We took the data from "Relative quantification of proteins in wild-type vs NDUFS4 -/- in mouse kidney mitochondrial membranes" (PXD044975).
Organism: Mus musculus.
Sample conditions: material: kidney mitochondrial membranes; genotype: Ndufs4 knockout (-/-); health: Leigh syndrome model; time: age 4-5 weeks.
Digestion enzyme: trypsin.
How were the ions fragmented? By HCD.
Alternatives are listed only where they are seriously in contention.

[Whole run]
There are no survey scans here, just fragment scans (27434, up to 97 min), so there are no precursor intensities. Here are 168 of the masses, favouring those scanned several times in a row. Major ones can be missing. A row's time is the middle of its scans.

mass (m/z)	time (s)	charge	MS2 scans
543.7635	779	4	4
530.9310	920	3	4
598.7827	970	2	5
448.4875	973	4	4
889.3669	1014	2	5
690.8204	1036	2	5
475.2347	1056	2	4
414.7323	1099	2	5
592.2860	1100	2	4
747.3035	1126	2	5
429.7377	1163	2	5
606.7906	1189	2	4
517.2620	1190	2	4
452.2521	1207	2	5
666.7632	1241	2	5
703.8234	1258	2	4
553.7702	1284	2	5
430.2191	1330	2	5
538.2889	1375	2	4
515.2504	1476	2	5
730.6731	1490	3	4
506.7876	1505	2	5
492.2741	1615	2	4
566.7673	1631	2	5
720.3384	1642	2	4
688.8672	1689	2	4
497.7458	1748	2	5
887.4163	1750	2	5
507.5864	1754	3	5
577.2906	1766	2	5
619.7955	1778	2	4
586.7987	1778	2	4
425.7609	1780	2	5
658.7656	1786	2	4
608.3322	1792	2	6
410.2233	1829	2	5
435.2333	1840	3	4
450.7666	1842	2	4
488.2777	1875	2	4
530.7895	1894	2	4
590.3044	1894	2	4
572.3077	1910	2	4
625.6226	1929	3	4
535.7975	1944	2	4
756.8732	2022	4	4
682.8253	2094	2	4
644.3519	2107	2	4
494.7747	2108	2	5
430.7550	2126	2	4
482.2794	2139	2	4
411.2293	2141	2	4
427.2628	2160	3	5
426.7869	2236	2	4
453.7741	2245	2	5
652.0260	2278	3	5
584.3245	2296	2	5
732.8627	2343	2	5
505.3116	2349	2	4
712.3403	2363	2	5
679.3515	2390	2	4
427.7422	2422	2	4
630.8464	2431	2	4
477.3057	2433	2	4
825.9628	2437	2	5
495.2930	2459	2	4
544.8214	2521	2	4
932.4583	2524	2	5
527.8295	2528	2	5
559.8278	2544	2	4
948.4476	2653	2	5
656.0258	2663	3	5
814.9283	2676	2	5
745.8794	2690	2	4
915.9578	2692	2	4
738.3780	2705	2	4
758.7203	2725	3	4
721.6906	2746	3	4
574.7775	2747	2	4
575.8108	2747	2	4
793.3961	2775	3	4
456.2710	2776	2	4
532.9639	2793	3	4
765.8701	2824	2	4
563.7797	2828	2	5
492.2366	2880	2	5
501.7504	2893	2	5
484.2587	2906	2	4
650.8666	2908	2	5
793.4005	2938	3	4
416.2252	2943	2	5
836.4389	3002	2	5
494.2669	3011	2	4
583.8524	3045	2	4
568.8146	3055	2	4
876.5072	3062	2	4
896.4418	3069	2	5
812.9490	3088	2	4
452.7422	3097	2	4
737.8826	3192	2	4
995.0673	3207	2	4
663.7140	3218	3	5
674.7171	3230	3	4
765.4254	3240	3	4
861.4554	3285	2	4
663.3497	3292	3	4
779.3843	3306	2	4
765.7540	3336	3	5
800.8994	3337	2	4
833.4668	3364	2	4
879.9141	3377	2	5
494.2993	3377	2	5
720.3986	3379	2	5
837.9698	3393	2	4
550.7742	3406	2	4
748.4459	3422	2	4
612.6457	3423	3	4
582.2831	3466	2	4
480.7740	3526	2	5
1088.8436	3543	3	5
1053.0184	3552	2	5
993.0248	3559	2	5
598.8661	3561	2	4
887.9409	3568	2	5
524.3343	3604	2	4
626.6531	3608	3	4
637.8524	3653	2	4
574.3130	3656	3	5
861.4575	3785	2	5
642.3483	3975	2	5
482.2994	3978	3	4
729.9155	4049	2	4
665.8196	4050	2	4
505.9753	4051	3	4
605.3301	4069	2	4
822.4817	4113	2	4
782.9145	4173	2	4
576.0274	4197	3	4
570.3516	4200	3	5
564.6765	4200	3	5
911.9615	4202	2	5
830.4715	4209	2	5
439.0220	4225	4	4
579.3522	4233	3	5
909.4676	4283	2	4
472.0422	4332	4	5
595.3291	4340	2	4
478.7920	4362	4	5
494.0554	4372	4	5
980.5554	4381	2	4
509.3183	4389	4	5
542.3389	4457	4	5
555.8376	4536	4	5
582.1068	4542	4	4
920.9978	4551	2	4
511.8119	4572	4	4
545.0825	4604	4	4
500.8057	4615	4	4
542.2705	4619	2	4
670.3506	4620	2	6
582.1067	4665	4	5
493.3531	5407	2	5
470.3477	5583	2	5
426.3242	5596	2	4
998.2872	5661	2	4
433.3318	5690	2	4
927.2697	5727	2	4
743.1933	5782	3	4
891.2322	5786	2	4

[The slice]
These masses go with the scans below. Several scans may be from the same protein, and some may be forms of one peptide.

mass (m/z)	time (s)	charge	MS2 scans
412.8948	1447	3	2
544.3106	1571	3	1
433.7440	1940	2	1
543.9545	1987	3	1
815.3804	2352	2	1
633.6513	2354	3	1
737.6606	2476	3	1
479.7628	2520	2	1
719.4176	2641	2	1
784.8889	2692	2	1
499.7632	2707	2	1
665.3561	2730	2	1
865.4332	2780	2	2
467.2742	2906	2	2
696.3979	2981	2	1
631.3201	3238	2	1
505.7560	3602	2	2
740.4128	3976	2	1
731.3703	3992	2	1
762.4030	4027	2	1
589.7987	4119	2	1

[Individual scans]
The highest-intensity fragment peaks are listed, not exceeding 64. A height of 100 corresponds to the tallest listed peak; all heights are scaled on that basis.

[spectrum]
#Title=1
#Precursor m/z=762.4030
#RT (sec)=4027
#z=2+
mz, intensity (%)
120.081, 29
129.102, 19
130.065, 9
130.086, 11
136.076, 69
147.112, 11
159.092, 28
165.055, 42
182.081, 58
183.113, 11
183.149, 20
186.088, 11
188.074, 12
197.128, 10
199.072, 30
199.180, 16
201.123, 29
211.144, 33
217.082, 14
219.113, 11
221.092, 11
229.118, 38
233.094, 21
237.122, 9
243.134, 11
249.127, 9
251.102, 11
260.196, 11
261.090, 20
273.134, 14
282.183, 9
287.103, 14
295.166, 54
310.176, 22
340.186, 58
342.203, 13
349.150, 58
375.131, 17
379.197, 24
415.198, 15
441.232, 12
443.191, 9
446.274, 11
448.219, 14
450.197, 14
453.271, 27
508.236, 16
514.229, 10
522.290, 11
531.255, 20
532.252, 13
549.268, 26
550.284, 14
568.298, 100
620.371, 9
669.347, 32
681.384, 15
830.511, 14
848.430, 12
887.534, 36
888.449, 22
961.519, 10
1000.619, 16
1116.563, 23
Ranked matches:
* YGQVTPLEIDILY, probability 0.99
Protein: Electrogenic aspartate/glutamate antiporter SLC25A12, mitochondrial (Slc25a12, Q8BH59)
What each peak is: immonium Y at 136.076; y1 at 182.081; b2 at 221.092; y2 at 295.166; int. PLE at 340.186; int. IDI at 342.203; b3 at 349.150; int. TPLE at 441.232; b4 at 448.219; int. PLEI at 453.271; b5-18 at 531.255; b5 at 549.268; int. PLEID at 568.298; int. PLEIDI at 681.384; b8 at 888.449; b10 at 1116.563

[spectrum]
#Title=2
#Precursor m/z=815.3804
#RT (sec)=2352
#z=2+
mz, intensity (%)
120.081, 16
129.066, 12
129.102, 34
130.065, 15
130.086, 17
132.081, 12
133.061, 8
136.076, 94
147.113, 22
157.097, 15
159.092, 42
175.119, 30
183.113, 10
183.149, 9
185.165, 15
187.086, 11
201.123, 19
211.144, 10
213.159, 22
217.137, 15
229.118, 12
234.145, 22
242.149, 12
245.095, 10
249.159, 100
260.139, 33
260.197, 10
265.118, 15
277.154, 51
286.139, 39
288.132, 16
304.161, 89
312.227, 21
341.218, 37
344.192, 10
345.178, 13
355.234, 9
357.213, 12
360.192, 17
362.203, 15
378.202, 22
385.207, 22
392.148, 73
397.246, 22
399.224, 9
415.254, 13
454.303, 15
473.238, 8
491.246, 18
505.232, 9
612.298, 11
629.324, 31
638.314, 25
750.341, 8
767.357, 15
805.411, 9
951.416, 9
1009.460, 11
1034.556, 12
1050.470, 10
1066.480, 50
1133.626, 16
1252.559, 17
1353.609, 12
Ranked matches:
* IYTWGNQEFEQSK, probability 0.99
Protein: Cytochrome b-c1 complex subunit 8 (Uqcrq, Q9CQ69)
What each peak is: immonium F at 120.081; y1-18 at 129.102; y1-17 at 130.086; immonium Y at 136.076; y1 at 147.113; immonium W at 159.092; y2 at 234.145; a2 at 249.159; int. TW-28 at 260.139; int. YT at 265.118; b2 at 277.154; int. TW at 288.132; y3-18 at 344.192; y3-17 at 345.178; b3-18 at 360.192; y3 at 362.203; b3 at 378.202; y4-18 at 473.238; y4 at 491.246; y8^2+ at 505.232; y5 at 638.314; y6 at 767.357; y8 at 1009.460; y9 at 1066.480; y10 at 1252.559; y11 at 1353.609

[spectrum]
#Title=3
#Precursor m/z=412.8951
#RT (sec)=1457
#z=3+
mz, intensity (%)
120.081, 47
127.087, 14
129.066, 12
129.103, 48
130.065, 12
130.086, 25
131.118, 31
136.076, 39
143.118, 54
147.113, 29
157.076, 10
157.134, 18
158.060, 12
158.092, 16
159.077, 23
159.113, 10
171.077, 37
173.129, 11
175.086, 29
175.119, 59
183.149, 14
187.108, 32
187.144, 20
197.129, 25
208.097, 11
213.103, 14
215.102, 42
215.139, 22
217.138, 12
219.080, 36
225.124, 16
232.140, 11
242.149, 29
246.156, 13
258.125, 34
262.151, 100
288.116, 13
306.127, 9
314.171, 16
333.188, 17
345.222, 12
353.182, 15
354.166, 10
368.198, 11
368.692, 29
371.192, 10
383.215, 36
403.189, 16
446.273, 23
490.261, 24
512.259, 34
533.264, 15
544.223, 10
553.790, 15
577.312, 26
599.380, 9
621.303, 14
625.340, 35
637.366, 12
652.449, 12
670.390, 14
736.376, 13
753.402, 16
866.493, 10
Ranked matches:
* LQELQLEHAR, probability 0.99
Protein: Electrogenic aspartate/glutamate antiporter SLC25A12, mitochondrial (Slc25a12, Q8BH59)
What each peak is: y1-17 at 158.092; y1 at 175.119; b2-17 at 225.124; b2 at 242.149; y2 at 246.156; b3-18 at 353.182; b3-17 at 354.166; y6-18^2+ at 368.198; y6-17^2+ at 368.692; b3 at 371.192; y3 at 383.215; y4 at 512.259; y9-17^2+ at 553.790; y5 at 625.340; y6-17 at 736.376; y6 at 753.402; y7 at 866.493

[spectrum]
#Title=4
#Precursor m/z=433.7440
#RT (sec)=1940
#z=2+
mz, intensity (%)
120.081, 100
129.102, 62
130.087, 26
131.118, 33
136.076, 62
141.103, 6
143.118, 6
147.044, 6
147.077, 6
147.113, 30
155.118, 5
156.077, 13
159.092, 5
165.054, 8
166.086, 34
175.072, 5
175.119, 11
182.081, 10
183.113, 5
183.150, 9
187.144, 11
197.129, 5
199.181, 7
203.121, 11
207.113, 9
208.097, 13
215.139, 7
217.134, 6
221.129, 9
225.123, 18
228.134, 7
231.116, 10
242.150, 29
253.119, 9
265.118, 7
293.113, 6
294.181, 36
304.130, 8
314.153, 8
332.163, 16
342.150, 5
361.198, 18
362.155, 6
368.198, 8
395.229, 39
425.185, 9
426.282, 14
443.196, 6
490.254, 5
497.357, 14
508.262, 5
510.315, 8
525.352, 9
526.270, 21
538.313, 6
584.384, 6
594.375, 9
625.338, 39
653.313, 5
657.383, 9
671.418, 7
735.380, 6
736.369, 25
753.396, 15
Ranked matches:
* IQVMTFK, probability 0.99
Protein: Catalase (Cat, P24270)
What each peak is: immonium F at 120.081; y1-18 at 129.102; y1-17 at 130.087; y1 at 147.113; int. VM-28 at 203.121; b2-17 at 225.123; int. QV at 228.134; int. VM at 231.116; b2 at 242.150; y2 at 294.181; int. VMT-18 at 314.153; int. VMT at 332.163; y6-18^2+ at 368.198; y3 at 395.229; y4-18 at 508.262; y4 at 526.270; y5 at 625.338; y6-18 at 735.380; y6-17 at 736.369; y6 at 753.396

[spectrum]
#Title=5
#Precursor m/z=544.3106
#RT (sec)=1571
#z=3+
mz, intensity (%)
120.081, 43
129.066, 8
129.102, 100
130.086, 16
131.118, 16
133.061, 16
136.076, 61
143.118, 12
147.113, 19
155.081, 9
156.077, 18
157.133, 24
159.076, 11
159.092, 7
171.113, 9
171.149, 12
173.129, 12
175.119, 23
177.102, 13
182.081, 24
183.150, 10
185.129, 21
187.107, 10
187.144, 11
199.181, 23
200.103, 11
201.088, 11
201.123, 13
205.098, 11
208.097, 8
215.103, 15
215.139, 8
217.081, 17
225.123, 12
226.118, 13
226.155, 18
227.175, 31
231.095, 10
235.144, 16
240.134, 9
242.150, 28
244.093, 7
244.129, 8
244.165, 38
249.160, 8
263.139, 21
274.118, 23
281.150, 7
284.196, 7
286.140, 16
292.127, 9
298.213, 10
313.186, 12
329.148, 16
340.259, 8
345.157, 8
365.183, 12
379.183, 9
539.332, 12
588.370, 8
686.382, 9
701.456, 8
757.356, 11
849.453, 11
Ranked matches:
* IQALLDKYNAEKPK, probability 0.90
Protein: Catalase (Cat, P24270)
What each peak is: y1-18 at 129.102; y1-17 at 130.086; immonium Y at 136.076; y1 at 147.113; b2-17 at 225.123; y2-18 at 226.155; b2 at 242.150; y2 at 244.165; b3 at 313.186; y6 at 686.382; y7 at 849.453

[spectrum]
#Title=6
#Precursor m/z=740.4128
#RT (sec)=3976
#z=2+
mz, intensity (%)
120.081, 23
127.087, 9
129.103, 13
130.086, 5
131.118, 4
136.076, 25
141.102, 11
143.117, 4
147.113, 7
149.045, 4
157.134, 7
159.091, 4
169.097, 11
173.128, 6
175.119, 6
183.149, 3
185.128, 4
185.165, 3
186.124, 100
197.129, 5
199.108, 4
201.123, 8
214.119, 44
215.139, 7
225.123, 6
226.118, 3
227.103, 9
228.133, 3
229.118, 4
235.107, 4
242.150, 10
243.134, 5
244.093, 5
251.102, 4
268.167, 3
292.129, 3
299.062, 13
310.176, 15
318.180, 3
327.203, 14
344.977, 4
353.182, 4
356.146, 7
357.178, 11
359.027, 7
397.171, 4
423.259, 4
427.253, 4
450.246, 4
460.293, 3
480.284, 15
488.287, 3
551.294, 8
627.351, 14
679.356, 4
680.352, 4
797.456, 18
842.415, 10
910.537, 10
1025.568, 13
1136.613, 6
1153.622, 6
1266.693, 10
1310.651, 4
Ranked matches:
* NVLQDLGLFGLYK, probability 0.99
Protein: Electrogenic aspartate/glutamate antiporter SLC25A12, mitochondrial (Slc25a12, Q8BH59)
What each peak is: immonium F at 120.081; y1-18 at 129.103; y1-17 at 130.086; immonium Y at 136.076; y1 at 147.113; a2 at 186.124; int. DL-28 at 201.123; b2 at 214.119; int. DL at 229.118; int. LQ at 242.150; int. QD at 244.093; y2 at 310.176; int. GLF at 318.180; b3 at 327.203; int. LQD at 357.178; y3 at 423.259; y4 at 480.284; y5 at 627.351; y7 at 797.456; y8 at 910.537; y9 at 1025.568; y10 at 1153.622

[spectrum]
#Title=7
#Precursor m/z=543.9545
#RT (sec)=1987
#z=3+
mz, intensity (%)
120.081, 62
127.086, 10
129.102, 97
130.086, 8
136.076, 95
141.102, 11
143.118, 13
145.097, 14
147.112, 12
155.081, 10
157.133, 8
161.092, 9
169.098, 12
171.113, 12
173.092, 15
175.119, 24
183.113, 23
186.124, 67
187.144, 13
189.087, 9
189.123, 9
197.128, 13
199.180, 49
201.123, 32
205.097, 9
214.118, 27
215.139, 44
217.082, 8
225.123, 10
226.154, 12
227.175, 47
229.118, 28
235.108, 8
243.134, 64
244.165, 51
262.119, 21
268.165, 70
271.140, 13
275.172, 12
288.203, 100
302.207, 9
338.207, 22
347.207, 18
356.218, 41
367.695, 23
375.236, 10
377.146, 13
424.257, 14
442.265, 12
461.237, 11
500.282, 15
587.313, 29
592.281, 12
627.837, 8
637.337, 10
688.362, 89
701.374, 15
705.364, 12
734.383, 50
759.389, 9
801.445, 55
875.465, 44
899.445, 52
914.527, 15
Ranked matches:
* IDFGGLKPSGSEPTPK, probability 0.90
Protein: Electrogenic aspartate/glutamate antiporter SLC25A12, mitochondrial (Slc25a12, Q8BH59)
What each peak is: immonium F at 120.081; y1-18 at 129.102; y1-17 at 130.086; y1 at 147.112; a2 at 201.123; y2-18 at 226.154; b2 at 229.118; y2 at 244.165; y4-18 at 424.257; y4 at 442.265; y13^2+ at 627.837; y14^2+ at 701.374; y9 at 899.445

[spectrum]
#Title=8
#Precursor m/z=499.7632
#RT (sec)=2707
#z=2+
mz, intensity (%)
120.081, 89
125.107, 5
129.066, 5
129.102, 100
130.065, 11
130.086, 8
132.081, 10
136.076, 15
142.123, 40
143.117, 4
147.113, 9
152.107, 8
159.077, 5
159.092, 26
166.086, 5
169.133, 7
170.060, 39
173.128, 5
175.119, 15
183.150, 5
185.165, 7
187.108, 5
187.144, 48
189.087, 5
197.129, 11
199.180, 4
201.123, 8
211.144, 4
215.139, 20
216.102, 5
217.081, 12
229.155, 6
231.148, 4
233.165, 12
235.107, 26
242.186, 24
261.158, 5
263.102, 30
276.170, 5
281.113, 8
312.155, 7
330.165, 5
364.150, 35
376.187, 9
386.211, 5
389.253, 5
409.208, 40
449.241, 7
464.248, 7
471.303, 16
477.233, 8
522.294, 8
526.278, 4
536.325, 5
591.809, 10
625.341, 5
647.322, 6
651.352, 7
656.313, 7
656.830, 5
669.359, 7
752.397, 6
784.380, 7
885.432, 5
Ranked matches:
* ITDFIKFD, probability 0.99
Protein: Small ribosomal subunit protein eS4 (Rps4x, P62702)
What each peak is: immonium F at 120.081; a2 at 187.144; b2-18 at 197.129; b2 at 215.139; y2-18 at 263.102; y2 at 281.113; b3-18 at 312.155; b3 at 330.165; int. TDF at 364.150; int. DFI at 376.187; int. FIK at 389.253; y3 at 409.208; a4 at 449.241; b4 at 477.233; y4 at 522.294; int. FIKF at 536.325; y5-18 at 651.352; y5 at 669.359; y6 at 784.380; y7 at 885.432

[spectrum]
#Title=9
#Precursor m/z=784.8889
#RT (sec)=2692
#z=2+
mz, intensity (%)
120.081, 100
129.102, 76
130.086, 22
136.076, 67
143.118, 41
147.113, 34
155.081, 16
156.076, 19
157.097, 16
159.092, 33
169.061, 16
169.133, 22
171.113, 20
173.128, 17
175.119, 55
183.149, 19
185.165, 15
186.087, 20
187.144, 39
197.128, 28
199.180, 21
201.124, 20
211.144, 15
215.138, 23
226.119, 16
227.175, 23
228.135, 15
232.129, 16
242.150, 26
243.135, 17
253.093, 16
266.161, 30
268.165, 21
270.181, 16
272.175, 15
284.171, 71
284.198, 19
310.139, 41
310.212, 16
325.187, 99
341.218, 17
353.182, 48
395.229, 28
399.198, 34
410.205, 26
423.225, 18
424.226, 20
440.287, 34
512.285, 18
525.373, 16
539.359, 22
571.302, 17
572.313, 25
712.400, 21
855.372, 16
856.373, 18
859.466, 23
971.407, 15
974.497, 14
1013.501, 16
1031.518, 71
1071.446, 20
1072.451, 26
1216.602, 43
Ranked matches:
* [-17.0265]-QAAVGQGDFSLLDHK, probability 0.99
Protein: Protein SCO2 homolog, mitochondrial (Sco2, Q8VCL2)
What each peak is: immonium F at 120.081; y1-18 at 129.102; y1-17 at 130.086; y1 at 147.113; a2 at 155.081; a3 at 226.119; int. AVG at 228.135; int. AAV at 242.150; y2-18 at 266.161; y2 at 284.171; a4 at 325.187; b4 at 353.182; y3 at 399.198; b5 at 410.205; y4 at 512.285; y6 at 712.400; y7 at 859.466; y8 at 974.497; y9-18 at 1013.501; y9 at 1031.518; y11 at 1216.602

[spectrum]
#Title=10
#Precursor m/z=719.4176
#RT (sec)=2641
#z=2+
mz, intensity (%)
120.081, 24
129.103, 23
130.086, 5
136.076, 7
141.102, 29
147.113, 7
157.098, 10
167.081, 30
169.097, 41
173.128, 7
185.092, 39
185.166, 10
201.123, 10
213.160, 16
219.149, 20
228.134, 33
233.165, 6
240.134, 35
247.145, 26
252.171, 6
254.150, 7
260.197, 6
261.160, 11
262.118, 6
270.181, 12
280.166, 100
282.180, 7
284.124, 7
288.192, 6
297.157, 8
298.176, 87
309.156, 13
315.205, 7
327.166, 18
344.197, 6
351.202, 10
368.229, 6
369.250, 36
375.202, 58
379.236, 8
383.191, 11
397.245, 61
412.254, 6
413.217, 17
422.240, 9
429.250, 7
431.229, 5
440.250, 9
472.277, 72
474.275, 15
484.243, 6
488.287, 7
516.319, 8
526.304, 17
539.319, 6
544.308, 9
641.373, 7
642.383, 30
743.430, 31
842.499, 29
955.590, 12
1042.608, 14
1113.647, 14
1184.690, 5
Ranked matches:
* GVPAASLVTPADVIK, probability 0.99
Protein: Electrogenic aspartate/glutamate antiporter SLC25A12, mitochondrial (Slc25a12, Q8BH59)
What each peak is: a2 at 129.103; y1-17 at 130.086; y1 at 147.113; b2 at 157.098; b3 at 254.150; y2 at 260.197; y13^2+ at 641.373; y6 at 642.383; y7 at 743.430; y8 at 842.499; y9 at 955.590; y10 at 1042.608; y11 at 1113.647; y12 at 1184.690

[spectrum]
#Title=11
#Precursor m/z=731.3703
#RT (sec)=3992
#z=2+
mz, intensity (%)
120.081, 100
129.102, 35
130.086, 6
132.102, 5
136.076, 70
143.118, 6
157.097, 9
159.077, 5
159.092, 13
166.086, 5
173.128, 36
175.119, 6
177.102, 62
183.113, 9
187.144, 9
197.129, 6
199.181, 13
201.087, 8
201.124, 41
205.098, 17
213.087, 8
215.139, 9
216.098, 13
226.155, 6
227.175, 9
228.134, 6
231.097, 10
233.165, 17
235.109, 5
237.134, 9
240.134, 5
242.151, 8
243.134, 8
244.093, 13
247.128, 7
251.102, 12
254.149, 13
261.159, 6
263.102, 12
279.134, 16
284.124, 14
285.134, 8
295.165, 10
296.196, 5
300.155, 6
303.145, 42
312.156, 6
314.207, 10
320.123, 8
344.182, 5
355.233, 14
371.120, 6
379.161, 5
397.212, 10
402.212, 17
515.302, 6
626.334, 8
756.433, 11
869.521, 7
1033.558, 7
Ranked matches:
* GFDDGTLLQIVHF, probability 0.99
Protein: Large ribosomal subunit protein mL65 (Mrps30, Q9D0G0)
What each peak is: immonium F at 120.081; y1 at 166.086; a2 at 177.102; b2 at 205.098; y2-18 at 285.134; y2 at 303.145; b3 at 320.123; int. LLQ at 355.233; y3 at 402.212; y4 at 515.302; y5-17 at 626.334; y6 at 756.433; y7 at 869.521

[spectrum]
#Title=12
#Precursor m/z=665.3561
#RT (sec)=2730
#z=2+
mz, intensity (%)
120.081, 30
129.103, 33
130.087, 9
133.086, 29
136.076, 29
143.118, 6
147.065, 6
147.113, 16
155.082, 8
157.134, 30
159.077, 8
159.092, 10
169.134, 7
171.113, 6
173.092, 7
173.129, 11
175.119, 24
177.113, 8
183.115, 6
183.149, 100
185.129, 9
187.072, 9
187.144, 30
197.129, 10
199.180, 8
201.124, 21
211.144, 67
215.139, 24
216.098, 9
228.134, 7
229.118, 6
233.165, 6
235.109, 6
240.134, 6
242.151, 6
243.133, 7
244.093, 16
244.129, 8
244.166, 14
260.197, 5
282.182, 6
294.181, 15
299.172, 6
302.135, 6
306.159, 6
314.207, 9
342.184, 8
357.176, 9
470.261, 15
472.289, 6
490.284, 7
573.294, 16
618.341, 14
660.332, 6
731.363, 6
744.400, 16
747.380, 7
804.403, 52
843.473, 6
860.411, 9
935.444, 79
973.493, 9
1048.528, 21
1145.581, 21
Ranked matches:
* AIPLMGEQALMR, probability 0.99
Protein: Kynurenine 3-monooxygenase (Kmo, Q91WN4)
What each peak is: a2 at 157.134; y1 at 175.119; b2 at 185.129; b3 at 282.182; y2 at 306.159; int. PLM at 342.184; y4 at 490.284; y10^2+ at 573.294; y5 at 618.341; y6 at 747.380; y7 at 804.403; y8 at 935.444; y9 at 1048.528; y10 at 1145.581

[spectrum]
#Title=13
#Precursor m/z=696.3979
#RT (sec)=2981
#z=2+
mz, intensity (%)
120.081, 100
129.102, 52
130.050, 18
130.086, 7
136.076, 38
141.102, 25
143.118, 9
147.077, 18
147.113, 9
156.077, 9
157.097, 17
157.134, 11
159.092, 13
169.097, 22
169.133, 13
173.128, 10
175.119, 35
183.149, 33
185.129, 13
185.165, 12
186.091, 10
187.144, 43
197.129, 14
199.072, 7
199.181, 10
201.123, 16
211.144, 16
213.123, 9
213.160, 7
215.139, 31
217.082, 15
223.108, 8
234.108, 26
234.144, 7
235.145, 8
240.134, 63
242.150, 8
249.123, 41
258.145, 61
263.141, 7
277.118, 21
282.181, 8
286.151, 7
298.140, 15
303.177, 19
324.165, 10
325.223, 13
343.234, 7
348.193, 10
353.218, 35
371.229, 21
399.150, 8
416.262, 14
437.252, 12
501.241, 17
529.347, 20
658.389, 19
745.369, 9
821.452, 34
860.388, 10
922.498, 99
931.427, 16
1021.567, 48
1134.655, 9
Ranked matches:
* GVTLVTYELLQR, probability 0.99
Protein: Electrogenic aspartate/glutamate antiporter SLC25A12, mitochondrial (Slc25a12, Q8BH59)
What each peak is: a2 at 129.102; immonium Y at 136.076; b2 at 157.097; int. VT-28 at 173.128; y1 at 175.119; int. LV-28 at 185.165; int. TL-28 at 187.144; int. TL-18 at 197.129; int. VT at 201.123; int. LV at 213.160; int. TL at 215.139; b3-18 at 240.134; int. LQ at 242.150; b3 at 258.145; y2-17 at 286.151; y2 at 303.177; a4 at 343.234; b4-18 at 353.218; b4 at 371.229; y3 at 416.262; y4 at 529.347; y5 at 658.389; y6 at 821.452; y7 at 922.498; y8 at 1021.567; y9 at 1134.655

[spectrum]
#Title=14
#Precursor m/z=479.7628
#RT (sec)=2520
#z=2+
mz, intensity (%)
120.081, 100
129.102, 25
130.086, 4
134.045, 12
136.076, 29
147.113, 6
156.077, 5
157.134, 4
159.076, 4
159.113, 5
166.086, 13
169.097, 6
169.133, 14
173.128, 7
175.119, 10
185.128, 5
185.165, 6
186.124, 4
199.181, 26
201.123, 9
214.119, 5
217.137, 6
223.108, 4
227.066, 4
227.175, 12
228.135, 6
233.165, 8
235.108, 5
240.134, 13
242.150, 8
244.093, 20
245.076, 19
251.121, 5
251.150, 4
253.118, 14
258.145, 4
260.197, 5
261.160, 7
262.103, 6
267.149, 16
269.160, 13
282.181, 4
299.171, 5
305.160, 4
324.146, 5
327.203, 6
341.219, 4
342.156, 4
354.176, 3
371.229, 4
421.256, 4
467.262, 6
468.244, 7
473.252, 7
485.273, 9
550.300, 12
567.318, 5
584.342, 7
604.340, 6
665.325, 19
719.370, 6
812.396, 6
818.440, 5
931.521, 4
Ranked matches:
* VSALNVLQD, probability 0.99
Protein: Electrogenic aspartate/glutamate antiporter SLC25A12, mitochondrial (Slc25a12, Q8BH59)
What each peak is: y1 at 134.045; a2 at 159.113; b2-18 at 169.097; b3-18 at 240.134; y2-18 at 244.093; y2-17 at 245.076; b3 at 258.145; y2 at 262.103; b4 at 371.229; b5-18 at 467.262; b5-17 at 468.244; b5 at 485.273; b6-17 at 567.318; b6 at 584.342

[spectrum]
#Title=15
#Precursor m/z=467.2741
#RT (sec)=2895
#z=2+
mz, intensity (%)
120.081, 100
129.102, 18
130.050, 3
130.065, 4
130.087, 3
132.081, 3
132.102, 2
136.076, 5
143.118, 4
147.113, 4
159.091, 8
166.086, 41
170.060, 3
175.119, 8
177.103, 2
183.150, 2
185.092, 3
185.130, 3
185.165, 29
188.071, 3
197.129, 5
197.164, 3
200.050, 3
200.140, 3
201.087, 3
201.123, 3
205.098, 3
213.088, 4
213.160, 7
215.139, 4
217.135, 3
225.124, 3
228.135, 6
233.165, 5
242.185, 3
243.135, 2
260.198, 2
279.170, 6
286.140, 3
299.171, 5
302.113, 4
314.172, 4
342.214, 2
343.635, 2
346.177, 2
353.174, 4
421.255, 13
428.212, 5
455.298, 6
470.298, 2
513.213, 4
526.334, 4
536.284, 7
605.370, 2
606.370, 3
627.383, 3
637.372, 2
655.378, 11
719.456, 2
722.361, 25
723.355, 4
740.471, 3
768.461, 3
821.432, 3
Ranked matches:
* KVNLAELF, probability 0.95
Protein: Peroxiredoxin-5, mitochondrial (Prdx5, P99029)
What each peak is: immonium F at 120.081; y1 at 166.086; y2 at 279.170; int. NLA at 299.171; int. LAE at 314.172; b3 at 342.214; int. NLAE at 428.212; b4 at 455.298; b5 at 526.334; a6 at 627.383; b6-18 at 637.372; b6 at 655.378; a7 at 740.471; b7 at 768.461

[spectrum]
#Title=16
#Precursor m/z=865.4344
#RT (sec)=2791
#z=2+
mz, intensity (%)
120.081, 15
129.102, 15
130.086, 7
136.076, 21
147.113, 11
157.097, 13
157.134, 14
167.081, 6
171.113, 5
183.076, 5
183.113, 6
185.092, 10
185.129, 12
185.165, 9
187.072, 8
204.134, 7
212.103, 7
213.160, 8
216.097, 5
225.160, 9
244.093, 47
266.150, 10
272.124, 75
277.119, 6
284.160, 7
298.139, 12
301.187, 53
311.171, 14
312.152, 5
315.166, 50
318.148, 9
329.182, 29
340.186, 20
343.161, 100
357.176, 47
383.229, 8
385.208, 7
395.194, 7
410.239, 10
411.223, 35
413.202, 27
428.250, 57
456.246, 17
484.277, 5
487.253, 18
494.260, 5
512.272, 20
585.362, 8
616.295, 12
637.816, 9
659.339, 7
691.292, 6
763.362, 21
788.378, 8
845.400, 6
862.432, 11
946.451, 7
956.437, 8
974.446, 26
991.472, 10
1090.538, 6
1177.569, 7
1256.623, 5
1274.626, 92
Ranked matches:
* VGDAIPSVEVFEGEPGK, probability 0.99
Protein: Peroxiredoxin-5, mitochondrial (Prdx5, P99029)
What each peak is: immonium F at 120.081; a2 at 129.102; y1-17 at 130.086; y1 at 147.113; b2 at 157.097; int. AI-28 at 157.134; int. PS-18 at 167.081; int. PS at 185.092; int. AI at 185.129; int. DA at 187.072; y2 at 204.134; int. GDA at 244.093; b3 at 272.124; int. FE at 277.119; y3-17 at 284.160; y3 at 301.187; a4 at 315.166; b4 at 343.161; int. GDAI at 357.176; y4-17 at 413.202; a5 at 428.250; b5 at 456.246; y5 at 487.253; int. PSVEV at 512.272; y6 at 616.295; y12^2+ at 637.816; int. PSVEVF at 659.339; y7 at 763.362; y8-17 at 845.400; y8 at 862.432; y9-17 at 974.446; y9 at 991.472; y10 at 1090.538; y11 at 1177.569; y12-18 at 1256.623; y12 at 1274.626

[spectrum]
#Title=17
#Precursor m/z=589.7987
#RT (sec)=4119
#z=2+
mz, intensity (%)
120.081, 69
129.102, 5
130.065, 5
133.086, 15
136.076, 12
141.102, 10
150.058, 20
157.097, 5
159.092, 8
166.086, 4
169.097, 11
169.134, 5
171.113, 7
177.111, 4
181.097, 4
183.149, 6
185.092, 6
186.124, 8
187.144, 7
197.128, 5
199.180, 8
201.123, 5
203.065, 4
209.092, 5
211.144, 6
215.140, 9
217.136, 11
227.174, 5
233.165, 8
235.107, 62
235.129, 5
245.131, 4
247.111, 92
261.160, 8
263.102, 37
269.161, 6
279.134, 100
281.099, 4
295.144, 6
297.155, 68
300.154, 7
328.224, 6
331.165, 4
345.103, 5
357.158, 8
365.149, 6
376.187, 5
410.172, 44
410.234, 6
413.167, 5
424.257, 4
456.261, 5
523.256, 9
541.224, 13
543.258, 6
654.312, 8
Ranked matches:
* DFFLLPAQPM, probability 0.99
Protein: Kynurenine 3-monooxygenase (Kmo, Q91WN4)
What each peak is: immonium F at 120.081; int. PA-28 at 141.102; y1 at 150.058; int. PA at 169.097; int. LP-28 at 183.149; int. LL-28 at 199.180; int. LP at 211.144; int. LL at 227.174; int. FL-28 at 233.165; a2 at 235.107; y2 at 247.111; int. FL at 261.160; b2 at 263.102; int. FF at 295.144; int. PAQ at 297.155; y3-18 at 357.158; b3 at 410.172; b4 at 523.256; y5 at 543.258

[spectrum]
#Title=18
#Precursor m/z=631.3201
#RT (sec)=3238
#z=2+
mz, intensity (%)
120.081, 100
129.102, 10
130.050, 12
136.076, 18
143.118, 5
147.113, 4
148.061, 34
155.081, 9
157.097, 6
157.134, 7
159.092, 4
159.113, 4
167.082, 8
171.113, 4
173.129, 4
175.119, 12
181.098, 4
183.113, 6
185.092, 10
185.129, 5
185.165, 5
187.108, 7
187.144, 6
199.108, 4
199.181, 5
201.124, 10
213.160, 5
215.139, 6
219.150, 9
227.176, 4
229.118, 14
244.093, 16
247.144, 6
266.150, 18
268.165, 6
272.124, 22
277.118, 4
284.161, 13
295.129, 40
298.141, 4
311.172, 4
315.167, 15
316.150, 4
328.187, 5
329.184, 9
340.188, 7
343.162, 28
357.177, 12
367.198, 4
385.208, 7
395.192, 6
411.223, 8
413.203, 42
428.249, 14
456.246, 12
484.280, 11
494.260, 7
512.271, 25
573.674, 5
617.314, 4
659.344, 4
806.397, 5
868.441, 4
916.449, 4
Compared with scan 16, this peptide measures about 468.23 Da lighter. Recurring here: that scan's b2, b3, b4 and b5. Moved by the same mass: that scan's y6 to 148.061 (y1 here), y7 to 295.129 (y2 here), y12 to 806.397 (y7 here).
Ranked matches:
* VGDAIPSVEVFE, probability 0.99
Protein: Peroxiredoxin-5, mitochondrial (Prdx5, P99029)
What each peak is: immonium F at 120.081; a2 at 129.102; y1-18 at 130.050; y1 at 148.061; b2 at 157.097; int. GDA at 244.093; int. PSV-18 at 266.150; b3 at 272.124; y2-18 at 277.118; int. PSV at 284.161; y2 at 295.129; int. SVE-18 at 298.141; a4 at 315.167; int. SVE at 316.150; int. VEV at 328.187; b4 at 343.162; int. GDAI at 357.177; int. PSVE at 413.203; a5 at 428.249; b5 at 456.246; int. PSVEV at 512.271; int. PSVEVF at 659.344; y7 at 806.397; b9 at 868.441

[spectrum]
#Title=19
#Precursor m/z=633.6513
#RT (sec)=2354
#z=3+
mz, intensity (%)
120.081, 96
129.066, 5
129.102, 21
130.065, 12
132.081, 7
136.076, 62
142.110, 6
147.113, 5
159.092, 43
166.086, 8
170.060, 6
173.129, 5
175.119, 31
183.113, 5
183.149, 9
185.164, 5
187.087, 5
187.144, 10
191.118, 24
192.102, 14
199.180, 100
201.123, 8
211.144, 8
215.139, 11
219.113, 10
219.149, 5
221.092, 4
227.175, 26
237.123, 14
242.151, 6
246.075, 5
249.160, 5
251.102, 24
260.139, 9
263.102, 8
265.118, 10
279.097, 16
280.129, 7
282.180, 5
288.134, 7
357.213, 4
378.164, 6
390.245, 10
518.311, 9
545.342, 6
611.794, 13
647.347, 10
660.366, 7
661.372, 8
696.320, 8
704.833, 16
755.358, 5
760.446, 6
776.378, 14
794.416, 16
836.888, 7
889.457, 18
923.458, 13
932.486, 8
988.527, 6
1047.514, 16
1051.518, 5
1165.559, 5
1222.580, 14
Ranked matches:
* LIYTWGNQEFEQSKR, probability 0.99
Protein: Cytochrome b-c1 complex subunit 8 (Uqcrq, Q9CQ69)
What each peak is: immonium F at 120.081; immonium Y at 136.076; immonium W at 159.092; y1 at 175.119; a2 at 199.180; b2 at 227.175; int. YT-28 at 237.123; int. TW-28 at 260.139; int. YT at 265.118; int. TW at 288.134; y10^2+ at 611.794; y5 at 647.347; y11-17^2+ at 696.320; y11^2+ at 704.833; y12^2+ at 755.358; y6 at 794.416; y13^2+ at 836.888; y7 at 923.458; y8 at 1051.518; y9 at 1165.559; y10 at 1222.580

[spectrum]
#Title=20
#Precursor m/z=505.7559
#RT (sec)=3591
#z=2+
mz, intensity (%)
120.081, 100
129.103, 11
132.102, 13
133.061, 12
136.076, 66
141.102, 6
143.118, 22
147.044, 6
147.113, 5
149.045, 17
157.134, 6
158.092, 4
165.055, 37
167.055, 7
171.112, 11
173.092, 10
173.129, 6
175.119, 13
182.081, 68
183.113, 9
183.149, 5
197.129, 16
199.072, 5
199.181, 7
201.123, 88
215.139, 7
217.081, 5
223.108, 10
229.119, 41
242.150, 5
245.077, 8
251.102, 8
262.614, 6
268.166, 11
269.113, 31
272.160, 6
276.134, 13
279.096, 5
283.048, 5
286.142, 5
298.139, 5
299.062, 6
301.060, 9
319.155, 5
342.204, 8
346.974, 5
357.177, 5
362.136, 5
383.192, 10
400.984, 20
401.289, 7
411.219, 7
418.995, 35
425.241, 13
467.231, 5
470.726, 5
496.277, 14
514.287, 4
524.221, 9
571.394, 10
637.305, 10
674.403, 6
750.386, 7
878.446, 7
Ranked matches:
* DLLTAVESY, probability 0.99
Protein: Kynurenine 3-monooxygenase (Kmo, Q91WN4)
What each peak is: immonium Y at 136.076; y1 at 182.081; a2 at 201.123; b2 at 229.119; y2-18 at 251.102; y2 at 269.113; int. TAV at 272.160; b3 at 342.204; b4-18 at 425.241; b5-18 at 496.277; b5 at 514.287

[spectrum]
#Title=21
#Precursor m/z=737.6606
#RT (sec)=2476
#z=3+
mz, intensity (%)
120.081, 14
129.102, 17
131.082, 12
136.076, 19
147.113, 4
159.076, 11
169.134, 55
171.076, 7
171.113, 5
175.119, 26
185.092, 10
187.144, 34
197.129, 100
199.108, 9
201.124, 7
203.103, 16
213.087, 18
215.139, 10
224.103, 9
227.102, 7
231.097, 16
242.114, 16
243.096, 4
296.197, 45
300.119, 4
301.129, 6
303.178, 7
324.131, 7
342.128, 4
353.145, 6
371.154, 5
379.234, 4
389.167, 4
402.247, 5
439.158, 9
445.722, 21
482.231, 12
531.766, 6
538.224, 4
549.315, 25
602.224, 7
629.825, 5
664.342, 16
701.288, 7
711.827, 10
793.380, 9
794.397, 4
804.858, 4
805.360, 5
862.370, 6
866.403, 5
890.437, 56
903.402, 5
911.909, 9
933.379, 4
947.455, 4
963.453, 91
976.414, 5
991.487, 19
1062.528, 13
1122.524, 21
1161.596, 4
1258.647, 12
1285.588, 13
Ranked matches:
* ASTEVDGEHYMTPEDFVQR, probability 0.99
Protein: Electrogenic aspartate/glutamate antiporter SLC25A12, mitochondrial (Slc25a12, Q8BH59)
What each peak is: immonium F at 120.081; a2 at 131.082; immonium Y at 136.076; b2 at 159.076; y1 at 175.119; b3-18 at 242.114; y2 at 303.178; int. GEH at 324.131; int. PED at 342.128; b4-18 at 371.154; b4 at 389.167; y3 at 402.247; int. DGEH at 439.158; y7^2+ at 445.722; y4 at 549.315; y5 at 664.342; y11^2+ at 711.827; y6 at 793.380; y13^2+ at 804.858; y13^2+ 13C at 805.360; y14^2+ at 862.370; y7 at 890.437; y15-17^2+ at 903.402; y15^2+ at 911.909; y8 at 991.487; y9 at 1122.524; y10 at 1285.588

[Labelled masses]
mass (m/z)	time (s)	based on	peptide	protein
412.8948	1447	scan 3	LQELQLEHAR	Slc25a12
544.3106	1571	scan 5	IQALLDKYNAEKPK	Cat
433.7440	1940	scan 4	IQVMTFK	Cat
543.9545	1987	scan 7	IDFGGLKPSGSEPTPK	Slc25a12
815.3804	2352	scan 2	IYTWGNQEFEQSK	Uqcrq
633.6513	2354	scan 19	LIYTWGNQEFEQSKR	Uqcrq
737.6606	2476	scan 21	ASTEVDGEHYMTPEDFVQR	Slc25a12
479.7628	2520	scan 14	VSALNVLQD	Slc25a12
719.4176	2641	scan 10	GVPAASLVTPADVIK	Slc25a12
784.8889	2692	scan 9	[-17.0265]-QAAVGQGDFSLLDHK	Sco2
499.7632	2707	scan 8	ITDFIKFD	Rps4x
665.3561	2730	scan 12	AIPLMGEQALMR	Kmo
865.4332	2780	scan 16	VGDAIPSVEVFEGEPGK	Prdx5
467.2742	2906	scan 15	KVNLAELF	Prdx5
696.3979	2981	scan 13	GVTLVTYELLQR	Slc25a12
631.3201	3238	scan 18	VGDAIPSVEVFE	Prdx5
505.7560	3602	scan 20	DLLTAVESY	Kmo
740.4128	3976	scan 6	NVLQDLGLFGLYK	Slc25a12
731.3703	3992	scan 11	GFDDGTLLQIVHF	Mrps30
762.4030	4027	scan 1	YGQVTPLEIDILY	Slc25a12
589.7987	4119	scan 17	DFFLLPAQPM	Kmo

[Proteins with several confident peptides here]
- Scans 1, 3, 6, 7, 10, 13, 14 and 21: 8 peptides of Electrogenic aspartate/glutamate antiporter SLC25A12, mitochondrial (Slc25a12, Q8BH59). These scans cover residues 24-42, 154-163, 260-272, 466-482, 529-543, 592-603 and 607-622 of its 677 residues.
- Scans 2 and 19: 2 peptides of Cytochrome b-c1 complex subunit 8 (Uqcrq, Q9CQ69). These scans cover residues 58-72 of its 82 residues.
- Scans 4 and 5: 2 peptides of Catalase (Cat, P24270). These scans cover residues 281-287 and 493-506 of its 527 residues.
- Scans 12, 17 and 20: 3 peptides of Kynurenine 3-monooxygenase (Kmo, Q91WN4). These scans cover residues 117-125 and 264-285 of its 479 residues.
- Scans 15, 16 and 18: 3 peptides of Peroxiredoxin-5, mitochondrial (Prdx5, P99029). These scans cover residues 54-78 of its 210 residues.